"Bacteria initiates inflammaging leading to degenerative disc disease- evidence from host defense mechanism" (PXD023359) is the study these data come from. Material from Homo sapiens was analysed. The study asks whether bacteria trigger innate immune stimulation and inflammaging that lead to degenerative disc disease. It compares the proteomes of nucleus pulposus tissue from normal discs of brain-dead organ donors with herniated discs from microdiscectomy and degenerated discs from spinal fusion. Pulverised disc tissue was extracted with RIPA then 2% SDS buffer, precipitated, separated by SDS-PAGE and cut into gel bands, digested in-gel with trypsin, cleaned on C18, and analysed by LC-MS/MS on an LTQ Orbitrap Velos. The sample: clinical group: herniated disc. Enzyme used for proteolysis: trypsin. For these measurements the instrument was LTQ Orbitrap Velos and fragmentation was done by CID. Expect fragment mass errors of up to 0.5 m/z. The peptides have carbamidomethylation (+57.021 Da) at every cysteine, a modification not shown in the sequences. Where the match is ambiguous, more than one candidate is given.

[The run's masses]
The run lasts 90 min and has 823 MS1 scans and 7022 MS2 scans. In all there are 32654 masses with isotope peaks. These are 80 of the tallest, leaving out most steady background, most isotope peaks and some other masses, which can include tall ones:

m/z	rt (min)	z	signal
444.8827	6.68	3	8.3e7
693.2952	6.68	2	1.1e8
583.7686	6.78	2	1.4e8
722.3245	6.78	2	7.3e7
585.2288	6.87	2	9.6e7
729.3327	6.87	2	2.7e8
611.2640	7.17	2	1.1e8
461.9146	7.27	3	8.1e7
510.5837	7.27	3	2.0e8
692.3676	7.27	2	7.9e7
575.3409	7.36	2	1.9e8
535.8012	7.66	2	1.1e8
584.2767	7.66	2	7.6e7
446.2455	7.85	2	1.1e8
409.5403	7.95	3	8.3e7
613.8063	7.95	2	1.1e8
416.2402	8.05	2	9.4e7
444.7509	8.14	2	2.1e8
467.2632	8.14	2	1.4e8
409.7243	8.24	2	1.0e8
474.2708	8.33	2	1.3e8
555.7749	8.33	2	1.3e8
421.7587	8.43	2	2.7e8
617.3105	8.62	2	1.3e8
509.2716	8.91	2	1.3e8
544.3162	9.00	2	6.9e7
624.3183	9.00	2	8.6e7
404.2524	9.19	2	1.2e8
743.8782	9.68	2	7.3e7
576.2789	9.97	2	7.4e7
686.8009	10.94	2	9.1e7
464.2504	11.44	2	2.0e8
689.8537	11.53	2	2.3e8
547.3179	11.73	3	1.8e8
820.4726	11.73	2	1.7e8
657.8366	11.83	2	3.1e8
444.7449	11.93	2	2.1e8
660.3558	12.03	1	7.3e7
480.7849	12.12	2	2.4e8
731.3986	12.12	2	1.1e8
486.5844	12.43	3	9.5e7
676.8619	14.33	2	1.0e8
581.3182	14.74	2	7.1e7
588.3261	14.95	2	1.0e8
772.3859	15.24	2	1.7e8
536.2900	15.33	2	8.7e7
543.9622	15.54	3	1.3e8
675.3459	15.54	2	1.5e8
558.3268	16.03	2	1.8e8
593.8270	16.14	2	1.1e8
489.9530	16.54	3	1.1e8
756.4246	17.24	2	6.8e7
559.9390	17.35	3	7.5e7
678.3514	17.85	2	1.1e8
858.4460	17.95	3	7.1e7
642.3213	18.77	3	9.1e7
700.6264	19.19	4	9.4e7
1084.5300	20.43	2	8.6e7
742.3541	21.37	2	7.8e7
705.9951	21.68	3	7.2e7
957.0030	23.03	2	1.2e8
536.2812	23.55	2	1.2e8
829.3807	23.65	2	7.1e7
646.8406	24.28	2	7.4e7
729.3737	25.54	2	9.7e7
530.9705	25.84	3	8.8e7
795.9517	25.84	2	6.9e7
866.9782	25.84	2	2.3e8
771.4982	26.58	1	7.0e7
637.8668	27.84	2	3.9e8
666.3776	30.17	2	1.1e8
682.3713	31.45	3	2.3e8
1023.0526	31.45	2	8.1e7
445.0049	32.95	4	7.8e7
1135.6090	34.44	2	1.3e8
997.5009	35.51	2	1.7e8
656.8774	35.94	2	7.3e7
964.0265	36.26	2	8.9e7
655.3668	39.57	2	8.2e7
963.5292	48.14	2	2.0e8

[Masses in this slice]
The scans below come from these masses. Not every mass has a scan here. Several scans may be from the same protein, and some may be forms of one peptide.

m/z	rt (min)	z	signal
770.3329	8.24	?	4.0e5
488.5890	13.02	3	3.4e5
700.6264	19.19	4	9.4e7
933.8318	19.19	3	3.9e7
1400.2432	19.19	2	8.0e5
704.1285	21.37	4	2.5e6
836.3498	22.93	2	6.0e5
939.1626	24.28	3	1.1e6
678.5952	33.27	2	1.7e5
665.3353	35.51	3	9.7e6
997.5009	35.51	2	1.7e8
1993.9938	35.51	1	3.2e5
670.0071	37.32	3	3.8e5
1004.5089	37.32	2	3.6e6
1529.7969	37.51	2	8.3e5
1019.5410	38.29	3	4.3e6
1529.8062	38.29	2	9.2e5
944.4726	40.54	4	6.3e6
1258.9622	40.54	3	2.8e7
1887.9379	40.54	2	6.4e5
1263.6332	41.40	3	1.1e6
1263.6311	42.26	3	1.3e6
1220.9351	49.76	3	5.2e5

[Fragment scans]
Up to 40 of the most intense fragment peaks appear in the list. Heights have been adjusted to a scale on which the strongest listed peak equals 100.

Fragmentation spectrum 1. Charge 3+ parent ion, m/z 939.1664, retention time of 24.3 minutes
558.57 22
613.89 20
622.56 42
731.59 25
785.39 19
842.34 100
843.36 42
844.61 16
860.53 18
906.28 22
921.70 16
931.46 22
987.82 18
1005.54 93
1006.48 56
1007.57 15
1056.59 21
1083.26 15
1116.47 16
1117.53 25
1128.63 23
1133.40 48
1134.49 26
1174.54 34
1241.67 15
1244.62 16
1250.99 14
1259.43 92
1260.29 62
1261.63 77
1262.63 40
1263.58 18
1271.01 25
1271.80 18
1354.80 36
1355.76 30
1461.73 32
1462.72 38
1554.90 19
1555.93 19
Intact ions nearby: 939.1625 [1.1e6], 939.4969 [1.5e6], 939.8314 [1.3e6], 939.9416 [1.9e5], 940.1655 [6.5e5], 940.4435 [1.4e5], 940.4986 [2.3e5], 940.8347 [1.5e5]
Peak labels:
- y6, 785.39
- y7 +G, 842.34
- y8 +Y, 1005.54
- y9 +Q, 1133.40
- y10 +Q, 1261.63
- y12 +SI, 1461.73
- y12++, 731.59
- y18++, 1083.26
- y22++, 1259.43
- b11, 1128.63
- b12 +L, 1241.67
- b13 +I, 1354.80
- b15 +SI, 1554.90
- b17++ +QQ, 906.28
- b18++ +Y, 987.82
- b23++, 1271.01
- y9-NH3, 1116.47
- y10-NH3, 1244.62
- y7 isotope, 843.36
- y8 isotope, 1006.48
- y9 isotope, 1134.49
- y10 isotope, 1262.63
- b13 isotope, 1355.76
- b15 isotope, 1555.93
Candidate peptides: {"GLKPGVVYEGQLISIQQYGH[+15.9949]QEVTR": 0.35}

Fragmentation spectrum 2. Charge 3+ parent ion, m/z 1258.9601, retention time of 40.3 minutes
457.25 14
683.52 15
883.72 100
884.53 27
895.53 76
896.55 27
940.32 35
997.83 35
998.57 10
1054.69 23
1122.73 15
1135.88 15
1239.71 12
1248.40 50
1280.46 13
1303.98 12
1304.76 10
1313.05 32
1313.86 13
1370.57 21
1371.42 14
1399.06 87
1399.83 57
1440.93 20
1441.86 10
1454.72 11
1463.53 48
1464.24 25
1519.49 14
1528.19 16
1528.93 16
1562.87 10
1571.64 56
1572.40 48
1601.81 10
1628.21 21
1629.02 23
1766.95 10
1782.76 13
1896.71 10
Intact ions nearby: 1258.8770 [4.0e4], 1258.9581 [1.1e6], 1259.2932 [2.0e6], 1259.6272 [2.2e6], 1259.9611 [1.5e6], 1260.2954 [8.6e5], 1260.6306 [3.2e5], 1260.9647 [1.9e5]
Peak labels:
- y4, 457.25
- y6 +LL, 683.52
- y8 +PD, 895.53
- y10 +NI, 1122.73
- y17++, 883.72
- y18++ +L, 940.32
- y19++ +D, 997.83
- y21++ +YL, 1135.88
- y23++ +PQ, 1248.40
- y24++ +E, 1313.05
- y25++ +D, 1370.57
- y26++ +G, 1399.06
- y27++ +E, 1463.53
- y28++ +E, 1528.19
- y29++ +S, 1571.64
- y30++ +L, 1628.21
- b11, 1280.46
- b16, 1896.71
- b26++, 1440.93
- y24-H2O++, 1303.98
- y27-NH3++ or y27-H2O++, 1454.72
- y8 isotope, 896.55
Candidate peptides: {"VEYELSEEGDEPQYLDLPSTATSVNIPDLLPGRK": 0.90}

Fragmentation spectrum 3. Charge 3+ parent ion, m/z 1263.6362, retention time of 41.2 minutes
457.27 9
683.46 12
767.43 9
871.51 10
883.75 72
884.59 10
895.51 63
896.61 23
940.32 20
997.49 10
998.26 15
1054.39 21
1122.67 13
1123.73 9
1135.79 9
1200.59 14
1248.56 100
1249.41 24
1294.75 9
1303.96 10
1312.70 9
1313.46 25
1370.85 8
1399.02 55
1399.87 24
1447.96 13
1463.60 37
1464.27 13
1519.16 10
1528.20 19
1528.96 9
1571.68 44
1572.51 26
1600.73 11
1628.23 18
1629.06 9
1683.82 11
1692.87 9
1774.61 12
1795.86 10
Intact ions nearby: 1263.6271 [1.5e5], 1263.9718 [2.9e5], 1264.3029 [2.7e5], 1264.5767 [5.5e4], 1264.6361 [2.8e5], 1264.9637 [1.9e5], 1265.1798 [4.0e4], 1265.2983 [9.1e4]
Peak labels:
- y4, 457.27
- y6 +LL, 683.46
- y8 +PD, 895.51
- y10 +NI, 1122.67
- y17++, 883.75
- y18++ +L, 940.32
- y19++ +D, 997.49
- y20++ +L, 1054.39
- y21++ +Y, 1135.79
- y23++ +PQ, 1248.56
- y24++ +E, 1312.70
- y26++ +GD, 1399.02
- y27++ +E, 1463.60
- y28++ +E, 1528.20
- y29++ +S, 1571.68
- y30++ +L, 1628.23
- b11, 1294.75
- b15, 1795.86
- b26++, 1447.96
- y31-NH3++ or y31-H2O++, 1683.82
- y8 isotope, 896.61
- y10 isotope, 1123.73
Candidate peptides: {"VE[+14.0157]YELSEEGDEPQYLDLPSTATSVNIPDLLPGRK": 0.20, "VEYE[+14.0157]LSEEGDEPQYLDLPSTATSVNIPDLLPGRK": 0.20}

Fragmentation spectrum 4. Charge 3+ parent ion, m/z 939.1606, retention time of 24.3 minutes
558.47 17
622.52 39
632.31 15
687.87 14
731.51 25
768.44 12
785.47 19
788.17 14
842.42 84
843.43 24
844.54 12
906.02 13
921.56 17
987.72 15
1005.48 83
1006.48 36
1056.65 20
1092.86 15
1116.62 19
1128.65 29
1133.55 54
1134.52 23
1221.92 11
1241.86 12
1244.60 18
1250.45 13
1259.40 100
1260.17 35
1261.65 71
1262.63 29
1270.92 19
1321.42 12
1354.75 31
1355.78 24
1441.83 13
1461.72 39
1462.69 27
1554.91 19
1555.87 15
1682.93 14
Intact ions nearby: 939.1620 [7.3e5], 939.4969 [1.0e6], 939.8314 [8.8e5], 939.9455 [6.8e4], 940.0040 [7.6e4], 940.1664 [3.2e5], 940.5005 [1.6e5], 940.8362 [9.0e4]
Peak labels:
- y5, 632.31
- y6 +H[+15.9949], 785.47
- y7 +G, 842.42
- y8 +Y, 1005.48
- y9 +Q, 1133.55
- y10 +Q, 1261.65
- y11++ +I, 687.87
- y12 +S, 1461.72
- y12++, 731.51
- y13++ +I, 788.17
- y22++, 1259.40
- b11, 1128.65
- b13 +LI, 1354.75
- b14 +S, 1441.83
- b15 +I, 1554.91
- b16 +Q, 1682.93
- b17++ +Q, 906.02
- b18++ +Y, 987.72
- b20++ +GH[+15.9949], 1092.86
- b23++ +QEV, 1270.92
- b24++ +T, 1321.42
- y6-NH3, 768.44
- y9-NH3, 1116.62
- y10-NH3, 1244.60
- y7 isotope, 843.43
- y8 isotope, 1006.48
- y9 isotope, 1134.52
- y10 isotope, 1262.63
- b13 isotope, 1355.78
- y12 isotope, 1462.69
- b15 isotope, 1555.87
Candidate peptides: {"GLKPGVVYEGQLISIQQYGH[+15.9949]QEVTR": 0.85}

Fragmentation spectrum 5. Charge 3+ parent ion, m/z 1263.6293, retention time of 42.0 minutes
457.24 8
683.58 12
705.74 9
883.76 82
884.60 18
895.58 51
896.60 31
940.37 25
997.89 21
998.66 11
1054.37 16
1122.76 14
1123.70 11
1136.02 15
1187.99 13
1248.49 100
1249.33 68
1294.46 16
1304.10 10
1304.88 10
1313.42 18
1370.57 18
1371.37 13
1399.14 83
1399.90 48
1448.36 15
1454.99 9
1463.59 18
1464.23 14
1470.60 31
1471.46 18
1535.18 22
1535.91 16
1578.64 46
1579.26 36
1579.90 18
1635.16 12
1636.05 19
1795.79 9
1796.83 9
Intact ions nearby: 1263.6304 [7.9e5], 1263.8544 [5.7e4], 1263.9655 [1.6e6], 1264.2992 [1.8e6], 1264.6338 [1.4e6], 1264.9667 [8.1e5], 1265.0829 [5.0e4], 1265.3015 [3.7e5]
Peak labels:
- y4, 457.24
- y6 +LL, 683.58
- y8 +PD, 895.58
- y10 +NI, 1122.76
- y13++ +TSV, 705.74
- y17++, 883.76
- y18++ +L, 940.37
- y19++ +D, 997.89
- y20++ +L, 1054.37
- y21++ +Y, 1136.02
- y23++ +PQ, 1248.49
- y25++ +DE, 1370.57
- y26++ +G, 1399.14
- y27++ +E[+14.0157], 1470.60
- y28++ +E, 1535.18
- y29++ +S, 1578.64
- y30++ +L, 1635.16
- y32+++ +YE, 1187.99
- b11, 1294.46
- b15, 1795.79
- y8 isotope, 896.60
- y10 isotope, 1123.70
- b15 isotope, 1796.83
Candidate peptides: {"VEYELSEE[+14.0157]GDEPQYLDLPSTATSVNIPDLLPGRK": 0.40, "VEYELSE[+14.0157]EGDEPQYLDLPSTATSVNIPDLLPGRK": 0.30, "VEYELSEEGDE[+14.0157]PQYLDLPSTATSVNIPDLLPGRK": 0.10}

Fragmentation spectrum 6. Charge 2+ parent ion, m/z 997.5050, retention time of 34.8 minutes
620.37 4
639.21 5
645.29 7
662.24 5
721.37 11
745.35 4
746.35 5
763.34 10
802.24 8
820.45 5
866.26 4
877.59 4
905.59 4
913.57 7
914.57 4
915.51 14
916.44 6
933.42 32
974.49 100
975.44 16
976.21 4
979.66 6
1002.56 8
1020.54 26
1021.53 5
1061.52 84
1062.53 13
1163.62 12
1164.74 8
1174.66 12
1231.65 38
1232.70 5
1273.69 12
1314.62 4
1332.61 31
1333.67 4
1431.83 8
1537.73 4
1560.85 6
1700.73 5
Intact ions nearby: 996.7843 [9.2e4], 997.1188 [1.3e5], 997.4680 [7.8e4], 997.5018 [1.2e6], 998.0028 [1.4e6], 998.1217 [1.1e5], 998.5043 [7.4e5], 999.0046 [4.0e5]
Peak labels:
- y4, 620.37
- y5 +T, 721.37
- y7 +GV, 877.59
- y8 +P, 974.49
- y9 +S, 1061.52
- y10 +L, 1174.66
- y11 +G, 1231.65
- y12 +T, 1332.61
- y13 +V, 1431.83
- y14 +E, 1560.85
- b6, 662.24
- b7 +T, 763.34
- b9 +GL, 933.42
- b10 +S, 1020.54
- b13 +PGV, 1273.69
- b15 +TY, 1537.73
- b16 +Y, 1700.73
- y12-H2O, 1314.62
- b6-NH3, 645.29
- b7-H2O, 745.35
- b7-NH3, 746.35
- b9-H2O, 915.51
- b10-H2O, 1002.56
- y8 isotope, 975.44
- b10 isotope, 1021.53
- y9 isotope, 1062.53
- y11 isotope, 1232.70
- y12 isotope, 1333.67
Candidate peptides: {"NTFAEVTGLSPGVTYYFK": 0.99}

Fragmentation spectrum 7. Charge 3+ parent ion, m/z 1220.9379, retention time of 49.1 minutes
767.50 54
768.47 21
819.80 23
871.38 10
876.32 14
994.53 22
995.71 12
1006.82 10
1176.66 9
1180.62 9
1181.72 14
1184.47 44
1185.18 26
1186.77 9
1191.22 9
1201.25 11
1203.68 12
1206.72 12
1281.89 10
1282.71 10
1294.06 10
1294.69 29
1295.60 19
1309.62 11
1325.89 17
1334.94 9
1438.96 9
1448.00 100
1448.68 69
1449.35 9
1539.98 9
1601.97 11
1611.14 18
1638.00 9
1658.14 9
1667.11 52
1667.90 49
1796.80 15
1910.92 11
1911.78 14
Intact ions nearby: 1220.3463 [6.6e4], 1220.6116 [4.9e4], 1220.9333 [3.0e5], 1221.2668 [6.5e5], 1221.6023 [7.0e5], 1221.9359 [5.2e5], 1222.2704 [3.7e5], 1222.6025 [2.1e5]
Peak labels:
- y7, 767.50
- y9 +NI, 994.53
- y11 +SV, 1180.62
- y12 +T, 1281.89
- y16, 1638.00
- y16++, 819.80
- y17++ +L, 876.32
- y22++, 1184.47
- y25++ +GDE, 1334.94
- b11, 1294.69
- b16, 1910.92
- b26++, 1448.00
- b30++, 1667.11
- b21-H2O++, 1181.72
- b26-H2O++, 1438.96
- b30-H2O++, 1658.14
- y7 isotope, 768.47
- y9 isotope, 995.71
- y12 isotope, 1282.71
- b11 isotope, 1295.60
- b16 isotope, 1911.78
Candidate peptides: {"VE[+14.0157]YELSEEGDEPQYLDLPSTATSVNIPDLLPGR": 0.05, "VEYELSE[+14.0157]EGDEPQYLDLPSTATSVNIPDLLPGR": 0.05, "VEYE[+14.0157]LSEEGDEPQYLDLPSTATSVNIPDLLPGR": 0.05, "VEYELSEE[+14.0157]GDEPQYLDLPSTATSVNIPDLLPGR": 0.05}

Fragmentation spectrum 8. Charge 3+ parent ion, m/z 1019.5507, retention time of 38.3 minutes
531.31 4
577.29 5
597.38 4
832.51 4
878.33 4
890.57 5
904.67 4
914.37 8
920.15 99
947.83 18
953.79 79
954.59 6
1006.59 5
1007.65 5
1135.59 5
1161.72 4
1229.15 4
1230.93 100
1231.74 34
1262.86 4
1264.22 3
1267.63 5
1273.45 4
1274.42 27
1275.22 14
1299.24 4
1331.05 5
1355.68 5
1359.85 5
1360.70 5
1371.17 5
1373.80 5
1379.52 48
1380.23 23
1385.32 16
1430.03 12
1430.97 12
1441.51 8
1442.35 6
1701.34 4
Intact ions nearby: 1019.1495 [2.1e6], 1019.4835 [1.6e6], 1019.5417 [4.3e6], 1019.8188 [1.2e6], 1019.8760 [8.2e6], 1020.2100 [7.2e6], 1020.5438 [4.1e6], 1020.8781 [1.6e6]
Peak labels:
- y7, 904.67
- y10 +TGV, 1161.72
- y12 +PD, 1373.80
- y22++, 1230.93
- y23++ +S, 1274.42
- y24++ +L, 1331.05
- y25++ +P, 1379.52
- y25+++, 920.15
- y26++ +T, 1430.03
- y26+++, 953.79
- b6, 597.38
- b10, 1006.59
- y12-H2O, 1355.68
Candidate peptides: {"VVTPLSPPTNLHLEANPDTGVLTVSWE[+14.0157]R": 0.10, "VVTPLSPPTNLHLE[+14.0157]ANPDTGVLTVSWER": 0.10, "VVTPLSPPTNLHLEANPD[+14.0157]TGVLTVSWER": 0.05}

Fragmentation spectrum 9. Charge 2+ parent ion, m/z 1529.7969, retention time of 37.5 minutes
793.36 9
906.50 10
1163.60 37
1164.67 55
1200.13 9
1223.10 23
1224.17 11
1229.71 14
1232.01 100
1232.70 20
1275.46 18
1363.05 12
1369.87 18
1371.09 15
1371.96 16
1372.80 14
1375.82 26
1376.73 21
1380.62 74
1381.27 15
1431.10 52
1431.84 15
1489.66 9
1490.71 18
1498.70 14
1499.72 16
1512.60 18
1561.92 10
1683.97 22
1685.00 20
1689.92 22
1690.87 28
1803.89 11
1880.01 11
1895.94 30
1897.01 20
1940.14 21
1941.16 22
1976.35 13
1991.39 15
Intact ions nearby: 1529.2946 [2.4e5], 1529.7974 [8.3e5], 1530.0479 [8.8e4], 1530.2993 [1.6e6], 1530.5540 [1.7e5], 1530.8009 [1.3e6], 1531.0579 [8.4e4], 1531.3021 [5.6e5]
Peak labels:
- y6, 793.36
- y7 +L, 906.50
- y10 +TGV, 1163.60
- y12 +PD, 1375.82
- y13 +N, 1489.66
- y15 +EA, 1689.92
- y17 +HL, 1940.14
- y22++, 1232.01
- y23++ +S, 1275.46
- y25++ +PL, 1380.62
- y26++ +T, 1431.10
- b13, 1369.87
- b14 +E, 1498.70
- b16 +AN, 1683.97
- b18 +PD, 1895.94
- y12 isotope, 1376.73
- b14 isotope, 1499.72
- b16 isotope, 1685.00
- y15 isotope, 1690.87
- b18 isotope, 1897.01
- y17 isotope, 1941.16
Candidate peptides: {"VVTPLSPPTNLHLEANPDTGVLTVSW[+15.9949]ER": 0.35}

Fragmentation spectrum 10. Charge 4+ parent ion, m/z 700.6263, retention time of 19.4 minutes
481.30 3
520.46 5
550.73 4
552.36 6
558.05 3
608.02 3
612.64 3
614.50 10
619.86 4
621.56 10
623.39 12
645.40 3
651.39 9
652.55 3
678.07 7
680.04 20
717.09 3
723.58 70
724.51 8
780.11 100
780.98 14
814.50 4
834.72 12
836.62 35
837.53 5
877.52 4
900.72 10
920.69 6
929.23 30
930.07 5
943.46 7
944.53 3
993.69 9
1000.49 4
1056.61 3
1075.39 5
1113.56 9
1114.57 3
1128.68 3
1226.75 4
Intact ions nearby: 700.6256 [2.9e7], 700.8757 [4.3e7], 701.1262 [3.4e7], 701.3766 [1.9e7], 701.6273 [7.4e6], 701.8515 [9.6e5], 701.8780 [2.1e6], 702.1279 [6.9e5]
Against scan 4, the neutral mass is about 15.98 Da lighter. Shared peaks include that scan's b11. Moved by the same mass, divided by the ion's charge: that scan's y11++ to 680.04, y12++ to 723.58, y13++ to 780.11.
Peak labels:
- y11++, 680.04
- y12++ +S, 723.58
- y13++ +I, 780.11
- y14++ +L, 836.62
- y15++ +Q, 900.72
- y16++ +G, 929.23
- y17++ +E, 993.69
- y22+++, 834.72
- b6, 552.36
- b7 +V, 651.39
- b8 +Y, 814.50
- b9 +E, 943.46
- b10 +G, 1000.49
- b11 +Q, 1128.68
- b12++ +L, 621.56
- b13++ +I, 678.07
- y10++ or a7, 623.39
- b7 isotope, 652.55
- b9 isotope, 944.53
Candidate peptides: {"GLKPGVVYEGQLISIQQYGHQEVTR": 0.99}

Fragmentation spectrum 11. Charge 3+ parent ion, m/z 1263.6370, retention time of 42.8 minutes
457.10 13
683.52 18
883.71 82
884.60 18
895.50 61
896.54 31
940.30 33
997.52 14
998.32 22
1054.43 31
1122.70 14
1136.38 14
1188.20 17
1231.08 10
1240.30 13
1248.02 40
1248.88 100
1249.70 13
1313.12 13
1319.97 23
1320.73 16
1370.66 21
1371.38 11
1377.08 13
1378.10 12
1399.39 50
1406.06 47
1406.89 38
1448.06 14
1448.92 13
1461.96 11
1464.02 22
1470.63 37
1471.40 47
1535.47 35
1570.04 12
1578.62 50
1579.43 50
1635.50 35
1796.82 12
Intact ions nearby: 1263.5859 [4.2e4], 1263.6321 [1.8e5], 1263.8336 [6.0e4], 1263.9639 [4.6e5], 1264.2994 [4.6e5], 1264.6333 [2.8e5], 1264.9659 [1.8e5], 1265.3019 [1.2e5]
Peak labels:
- y4, 457.10
- y6 +LL, 683.52
- y8 +PD, 895.50
- y10 +NI, 1122.70
- y17++, 883.71
- y18++ +L, 940.30
- y19++ +D, 997.52
- y20++ +L, 1054.43
- y23++ +PQY, 1248.02
- y24++ +E[+14.0157], 1319.97
- y25++ +D, 1377.08
- y26++ +G, 1406.06
- y27++ +E, 1470.63
- y29++ +SE, 1578.62
- y33+++, 1231.08
- b26++, 1448.06
- y8 isotope, 896.54
Candidate peptides: {"VEYELSEEGDE[+14.0157]PQYLDLPSTATSVNIPDLLPGRK": 0.25, "VEYELSEEGD[+14.0157]EPQYLDLPSTATSVNIPDLLPGRK": 0.10}

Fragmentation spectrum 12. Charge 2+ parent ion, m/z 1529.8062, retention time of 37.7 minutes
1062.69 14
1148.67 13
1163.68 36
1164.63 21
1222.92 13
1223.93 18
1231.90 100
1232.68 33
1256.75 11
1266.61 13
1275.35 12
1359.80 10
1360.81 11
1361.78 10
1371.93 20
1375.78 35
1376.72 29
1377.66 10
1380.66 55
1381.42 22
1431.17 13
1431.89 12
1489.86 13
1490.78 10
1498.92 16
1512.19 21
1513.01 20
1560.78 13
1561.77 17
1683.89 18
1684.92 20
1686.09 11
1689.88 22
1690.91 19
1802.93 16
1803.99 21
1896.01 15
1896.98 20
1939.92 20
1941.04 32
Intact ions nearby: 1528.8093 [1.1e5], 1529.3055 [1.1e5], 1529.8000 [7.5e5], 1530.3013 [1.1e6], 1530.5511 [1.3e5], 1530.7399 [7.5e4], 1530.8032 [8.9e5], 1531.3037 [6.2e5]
Peak labels:
- y9, 1062.69
- y10 +T, 1163.68
- y12 +PD, 1375.78
- y13 +N, 1489.86
- y14 +A, 1560.78
- y15 +E, 1689.88
- y16 +L, 1802.93
- y17 +H, 1939.92
- y22++, 1231.90
- y23++ +S, 1275.35
- y25++ +PL, 1380.66
- b12, 1256.75
- b14 +LE, 1498.92
- b16 +AN, 1683.89
- b18 +PD, 1896.01
- y10 isotope, 1164.63
- y12 isotope, 1376.72
- y13 isotope, 1490.78
- b16 isotope, 1684.92
- y15 isotope, 1690.91
- y16 isotope, 1803.99
- b18 isotope, 1896.98
Candidate peptides: {"VVTPLSPPTNLHLEANPDTGVLTVSW[+15.9949]ER": 0.35}

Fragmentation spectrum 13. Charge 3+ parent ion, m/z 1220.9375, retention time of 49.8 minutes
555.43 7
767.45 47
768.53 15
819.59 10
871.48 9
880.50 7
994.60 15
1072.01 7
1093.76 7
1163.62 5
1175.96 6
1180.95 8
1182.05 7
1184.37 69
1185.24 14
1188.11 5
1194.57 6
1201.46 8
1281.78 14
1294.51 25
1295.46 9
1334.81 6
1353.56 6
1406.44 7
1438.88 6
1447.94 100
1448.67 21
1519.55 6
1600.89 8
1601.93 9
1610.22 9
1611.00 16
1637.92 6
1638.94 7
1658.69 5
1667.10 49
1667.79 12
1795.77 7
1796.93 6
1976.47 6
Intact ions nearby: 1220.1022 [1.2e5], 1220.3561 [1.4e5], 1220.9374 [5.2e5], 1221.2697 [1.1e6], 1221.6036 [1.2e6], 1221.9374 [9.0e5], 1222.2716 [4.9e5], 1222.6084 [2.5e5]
Peak labels:
- y5, 555.43
- y7 +PD, 767.45
- y8 +I, 880.50
- y9 +N, 994.60
- y10 +V, 1093.76
- y12 +TS, 1281.78
- y16, 1637.92
- y16++, 819.59
- y20++, 1072.01
- y22++ +PQ, 1184.37
- y26++, 1406.44
- b11, 1294.51
- b13 +PQ, 1519.55
- b15 +YL, 1795.77
- b26++, 1447.94
- b29++ +PDL, 1610.22
- b30++ +L, 1667.10
- y11-NH3, 1163.62
- b26-H2O++, 1438.88
- y7 isotope, 768.53
- b11 isotope, 1295.46
- y16 isotope, 1638.94
- b15 isotope, 1796.93
Candidate peptides: {"VEYELSEE[+14.0157]GDEPQYLDLPSTATSVNIPDLLPGR": 0.10, "VEYELSEEGDE[+14.0157]PQYLDLPSTATSVNIPDLLPGR": 0.05, "VEYE[+14.0157]LSEEGDEPQYLDLPSTATSVNIPDLLPGR": 0.05, "VE[+14.0157]YELSEEGDEPQYLDLPSTATSVNIPDLLPGR": 0.05}

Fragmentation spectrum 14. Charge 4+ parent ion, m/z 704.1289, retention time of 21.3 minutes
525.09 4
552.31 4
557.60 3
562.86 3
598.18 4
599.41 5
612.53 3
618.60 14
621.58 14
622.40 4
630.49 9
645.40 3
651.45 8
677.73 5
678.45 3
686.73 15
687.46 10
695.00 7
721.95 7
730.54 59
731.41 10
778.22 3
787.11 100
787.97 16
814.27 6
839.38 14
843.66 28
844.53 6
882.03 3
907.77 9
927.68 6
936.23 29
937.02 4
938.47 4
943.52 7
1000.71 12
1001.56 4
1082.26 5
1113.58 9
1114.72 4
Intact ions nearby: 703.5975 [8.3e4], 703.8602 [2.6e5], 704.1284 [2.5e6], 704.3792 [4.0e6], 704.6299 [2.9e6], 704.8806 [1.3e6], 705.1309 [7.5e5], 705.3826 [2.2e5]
Compared with scan 10, the neutral mass is about 14.01 Da heavier. Shared peaks include that scan's b6, b7, b9 and b12++. Moved by the same mass, divided by the ion's charge: that scan's y11++ to 686.73, y12++ to 730.54, y13++ to 787.11, y14++ to 843.66, y15++ to 907.77.
Peak labels:
- y10++, 630.49
- y11++ +I, 686.73
- y12++ +S, 730.54
- y13++ +I, 787.11
- y14++ +L, 843.66
- y15++ +Q, 907.77
- y16++ +G, 936.23
- y18++ +YE, 1082.26
- y22+++, 839.38
- b6, 552.31
- b7 +V, 651.45
- b9 +YE, 943.52
- b12++ +GQL, 621.58
- y9-H2O, 1113.58
- y17++ or b10, 1000.71
- y9-H2O isotope, 1114.72
Candidate peptides: {"GLKPGVVYEGQLISIQQYGHQE[+14.0157]VTR": 0.85}

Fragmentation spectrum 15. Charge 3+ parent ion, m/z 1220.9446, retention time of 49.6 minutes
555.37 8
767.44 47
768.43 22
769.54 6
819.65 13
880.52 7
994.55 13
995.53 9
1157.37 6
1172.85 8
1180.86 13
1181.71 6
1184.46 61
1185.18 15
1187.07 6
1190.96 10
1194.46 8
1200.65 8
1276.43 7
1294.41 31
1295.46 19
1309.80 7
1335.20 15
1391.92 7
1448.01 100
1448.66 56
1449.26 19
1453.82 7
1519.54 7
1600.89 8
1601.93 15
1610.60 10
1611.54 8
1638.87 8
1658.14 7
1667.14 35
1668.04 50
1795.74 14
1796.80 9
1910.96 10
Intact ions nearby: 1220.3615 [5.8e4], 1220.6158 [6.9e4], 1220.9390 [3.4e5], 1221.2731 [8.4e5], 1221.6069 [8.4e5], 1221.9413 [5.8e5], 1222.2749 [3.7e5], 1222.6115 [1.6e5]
Peak labels:
- y5, 555.37
- y7 +PD, 767.44
- y8 +I, 880.52
- y9 +N, 994.55
- y11 +SV, 1180.86
- y14 +TAT, 1453.82
- y16++ +PS, 819.65
- y22++, 1184.46
- b11, 1294.41
- b13 +PQ, 1519.54
- b15 +YL, 1795.74
- b16 +D, 1910.96
- b21++, 1190.96
- b26++, 1448.01
- b29++ +PDL, 1610.60
- b30++ +L, 1667.14
- b11-H2O, 1276.43
- y7 isotope, 768.43
- y9 isotope, 995.53
- b11 isotope, 1295.46
- b15 isotope, 1796.80
Candidate peptides: {"VEYELSE[+14.0157]EGDEPQYLDLPSTATSVNIPDLLPGR": 0.05, "VEYE[+14.0157]LSEEGDEPQYLDLPSTATSVNIPDLLPGR": 0.05, "VEYELSEE[+14.0157]GDEPQYLDLPSTATSVNIPDLLPGR": 0.05, "VEYELSEEGDE[+14.0157]PQYLDLPSTATSVNIPDLLPGR": 0.05}

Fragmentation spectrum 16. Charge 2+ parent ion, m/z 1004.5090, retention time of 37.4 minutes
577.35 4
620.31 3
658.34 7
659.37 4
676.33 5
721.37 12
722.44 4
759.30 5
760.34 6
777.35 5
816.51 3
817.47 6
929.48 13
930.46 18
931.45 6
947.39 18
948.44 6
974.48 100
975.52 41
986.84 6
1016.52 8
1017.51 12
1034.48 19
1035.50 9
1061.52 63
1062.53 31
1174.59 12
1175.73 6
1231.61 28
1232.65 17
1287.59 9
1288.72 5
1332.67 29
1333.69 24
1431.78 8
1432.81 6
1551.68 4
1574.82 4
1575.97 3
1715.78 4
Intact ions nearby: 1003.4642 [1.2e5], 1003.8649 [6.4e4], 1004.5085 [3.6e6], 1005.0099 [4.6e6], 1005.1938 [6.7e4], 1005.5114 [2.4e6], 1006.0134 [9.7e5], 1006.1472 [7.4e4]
Relative to scan 6, the neutral mass is about 14.01 Da heavier. The peaks in common include scan 6's y4, y5, y8, y9, y10, y11, y12 and y13. Shifted by that mass: that scan's b6 to 676.33, b7 to 777.35, b9 to 947.39, b10 to 1034.48, b13 to 1287.59.
Peak labels:
- y4, 620.31
- y5 +T, 721.37
- y8 +PGV, 974.48
- y9 +S, 1061.52
- y10 +L, 1174.59
- y11 +G, 1231.61
- y12 +T, 1332.67
- y13 +V, 1431.78
- y14 +E[+14.0157], 1574.82
- b5, 577.35
- b6 +V, 676.33
- b7 +T, 777.35
- b9 +GL, 947.39
- b10 +S, 1034.48
- b13 +PGV, 1287.59
- b15 +TY, 1551.68
- b6-H2O, 658.34
- b7-H2O, 759.30
- b7-NH3, 760.34
- b8-H2O, 816.51
- b8-NH3, 817.47
- b9-H2O, 929.48
- b9-NH3, 930.46
- b10-H2O, 1016.52
- b10-NH3, 1017.51
- y5 isotope, 722.44
- b9-NH3 isotope, 931.45
- b9 isotope, 948.44
- y8 isotope, 975.52
- b10 isotope, 1035.50
- y9 isotope, 1062.53
- y10 isotope, 1175.73
- y11 isotope, 1232.65
- b13 isotope, 1288.72
- y12 isotope, 1333.69
- y13 isotope, 1432.81
- y14 isotope, 1575.97
Candidate peptides: {"NTFAE[+14.0157]VTGLSPGVTYYFK": 0.90}

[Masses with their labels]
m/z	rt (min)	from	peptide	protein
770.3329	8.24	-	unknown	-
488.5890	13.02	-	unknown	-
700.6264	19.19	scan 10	GLKPGVVYEGQLISIQQYGHQEVTR	FN1
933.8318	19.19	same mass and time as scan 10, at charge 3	GLKPGVVYEGQLISIQQYGHQEVTR	FN1
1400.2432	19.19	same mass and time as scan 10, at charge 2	GLKPGVVYEGQLISIQQYGHQEVTR	FN1
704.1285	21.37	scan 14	GLKPGVVYEGQLISIQQYGHQE[+14.0157]VTR	FN1
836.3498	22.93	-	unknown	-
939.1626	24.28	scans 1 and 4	GLKPGVVYEGQLISIQQYGH[+15.9949]QEVTR	FN1
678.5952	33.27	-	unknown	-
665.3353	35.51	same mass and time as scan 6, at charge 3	NTFAEVTGLSPGVTYYFK	FN1
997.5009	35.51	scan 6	NTFAEVTGLSPGVTYYFK	FN1
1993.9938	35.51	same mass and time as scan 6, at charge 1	NTFAEVTGLSPGVTYYFK	FN1
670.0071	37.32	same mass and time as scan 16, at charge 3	NTFAE[+14.0157]VTGLSPGVTYYFK	FN1
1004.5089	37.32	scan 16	NTFAE[+14.0157]VTGLSPGVTYYFK	FN1
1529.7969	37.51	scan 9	VVTPLSPPTNLHLEANPDTGVLTVSW[+15.9949]ER (only a guess)	FN1, if the peptide is right
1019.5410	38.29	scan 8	VVTPLSPPTNLHLEANPDTGVLTVSWE[+14.0157]R (only a guess)	FN1, if the peptide is right
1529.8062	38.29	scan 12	VVTPLSPPTNLHLEANPDTGVLTVSW[+15.9949]ER (only a guess)	FN1, if the peptide is right
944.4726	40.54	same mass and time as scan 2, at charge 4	VEYELSEEGDEPQYLDLPSTATSVNIPDLLPGRK	FN1
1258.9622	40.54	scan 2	VEYELSEEGDEPQYLDLPSTATSVNIPDLLPGRK	FN1
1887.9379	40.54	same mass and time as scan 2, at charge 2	VEYELSEEGDEPQYLDLPSTATSVNIPDLLPGRK	FN1
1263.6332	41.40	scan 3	VE[+14.0157]YELSEEGDEPQYLDLPSTATSVNIPDLLPGRK (only a guess)	FN1, if the peptide is right
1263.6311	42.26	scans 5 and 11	VEYELSEE[+14.0157]GDEPQYLDLPSTATSVNIPDLLPGRK (only a guess)	FN1, if the peptide is right
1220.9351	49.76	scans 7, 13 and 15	VEYELSEE[+14.0157]GDEPQYLDLPSTATSVNIPDLLPGR (only a guess)	FN1, if the peptide is right

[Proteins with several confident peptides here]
- Scans 2, 4, 6, 10, 14 and 16: 3 peptides of Fibronectin (FN1, P02751). These scans cover residues 670-694, 752-785 and 959-976 of its 2477 residues. Scans 1, 3, 5, 7, 8, 9, 11, 12, 13 and 15 may belong here too.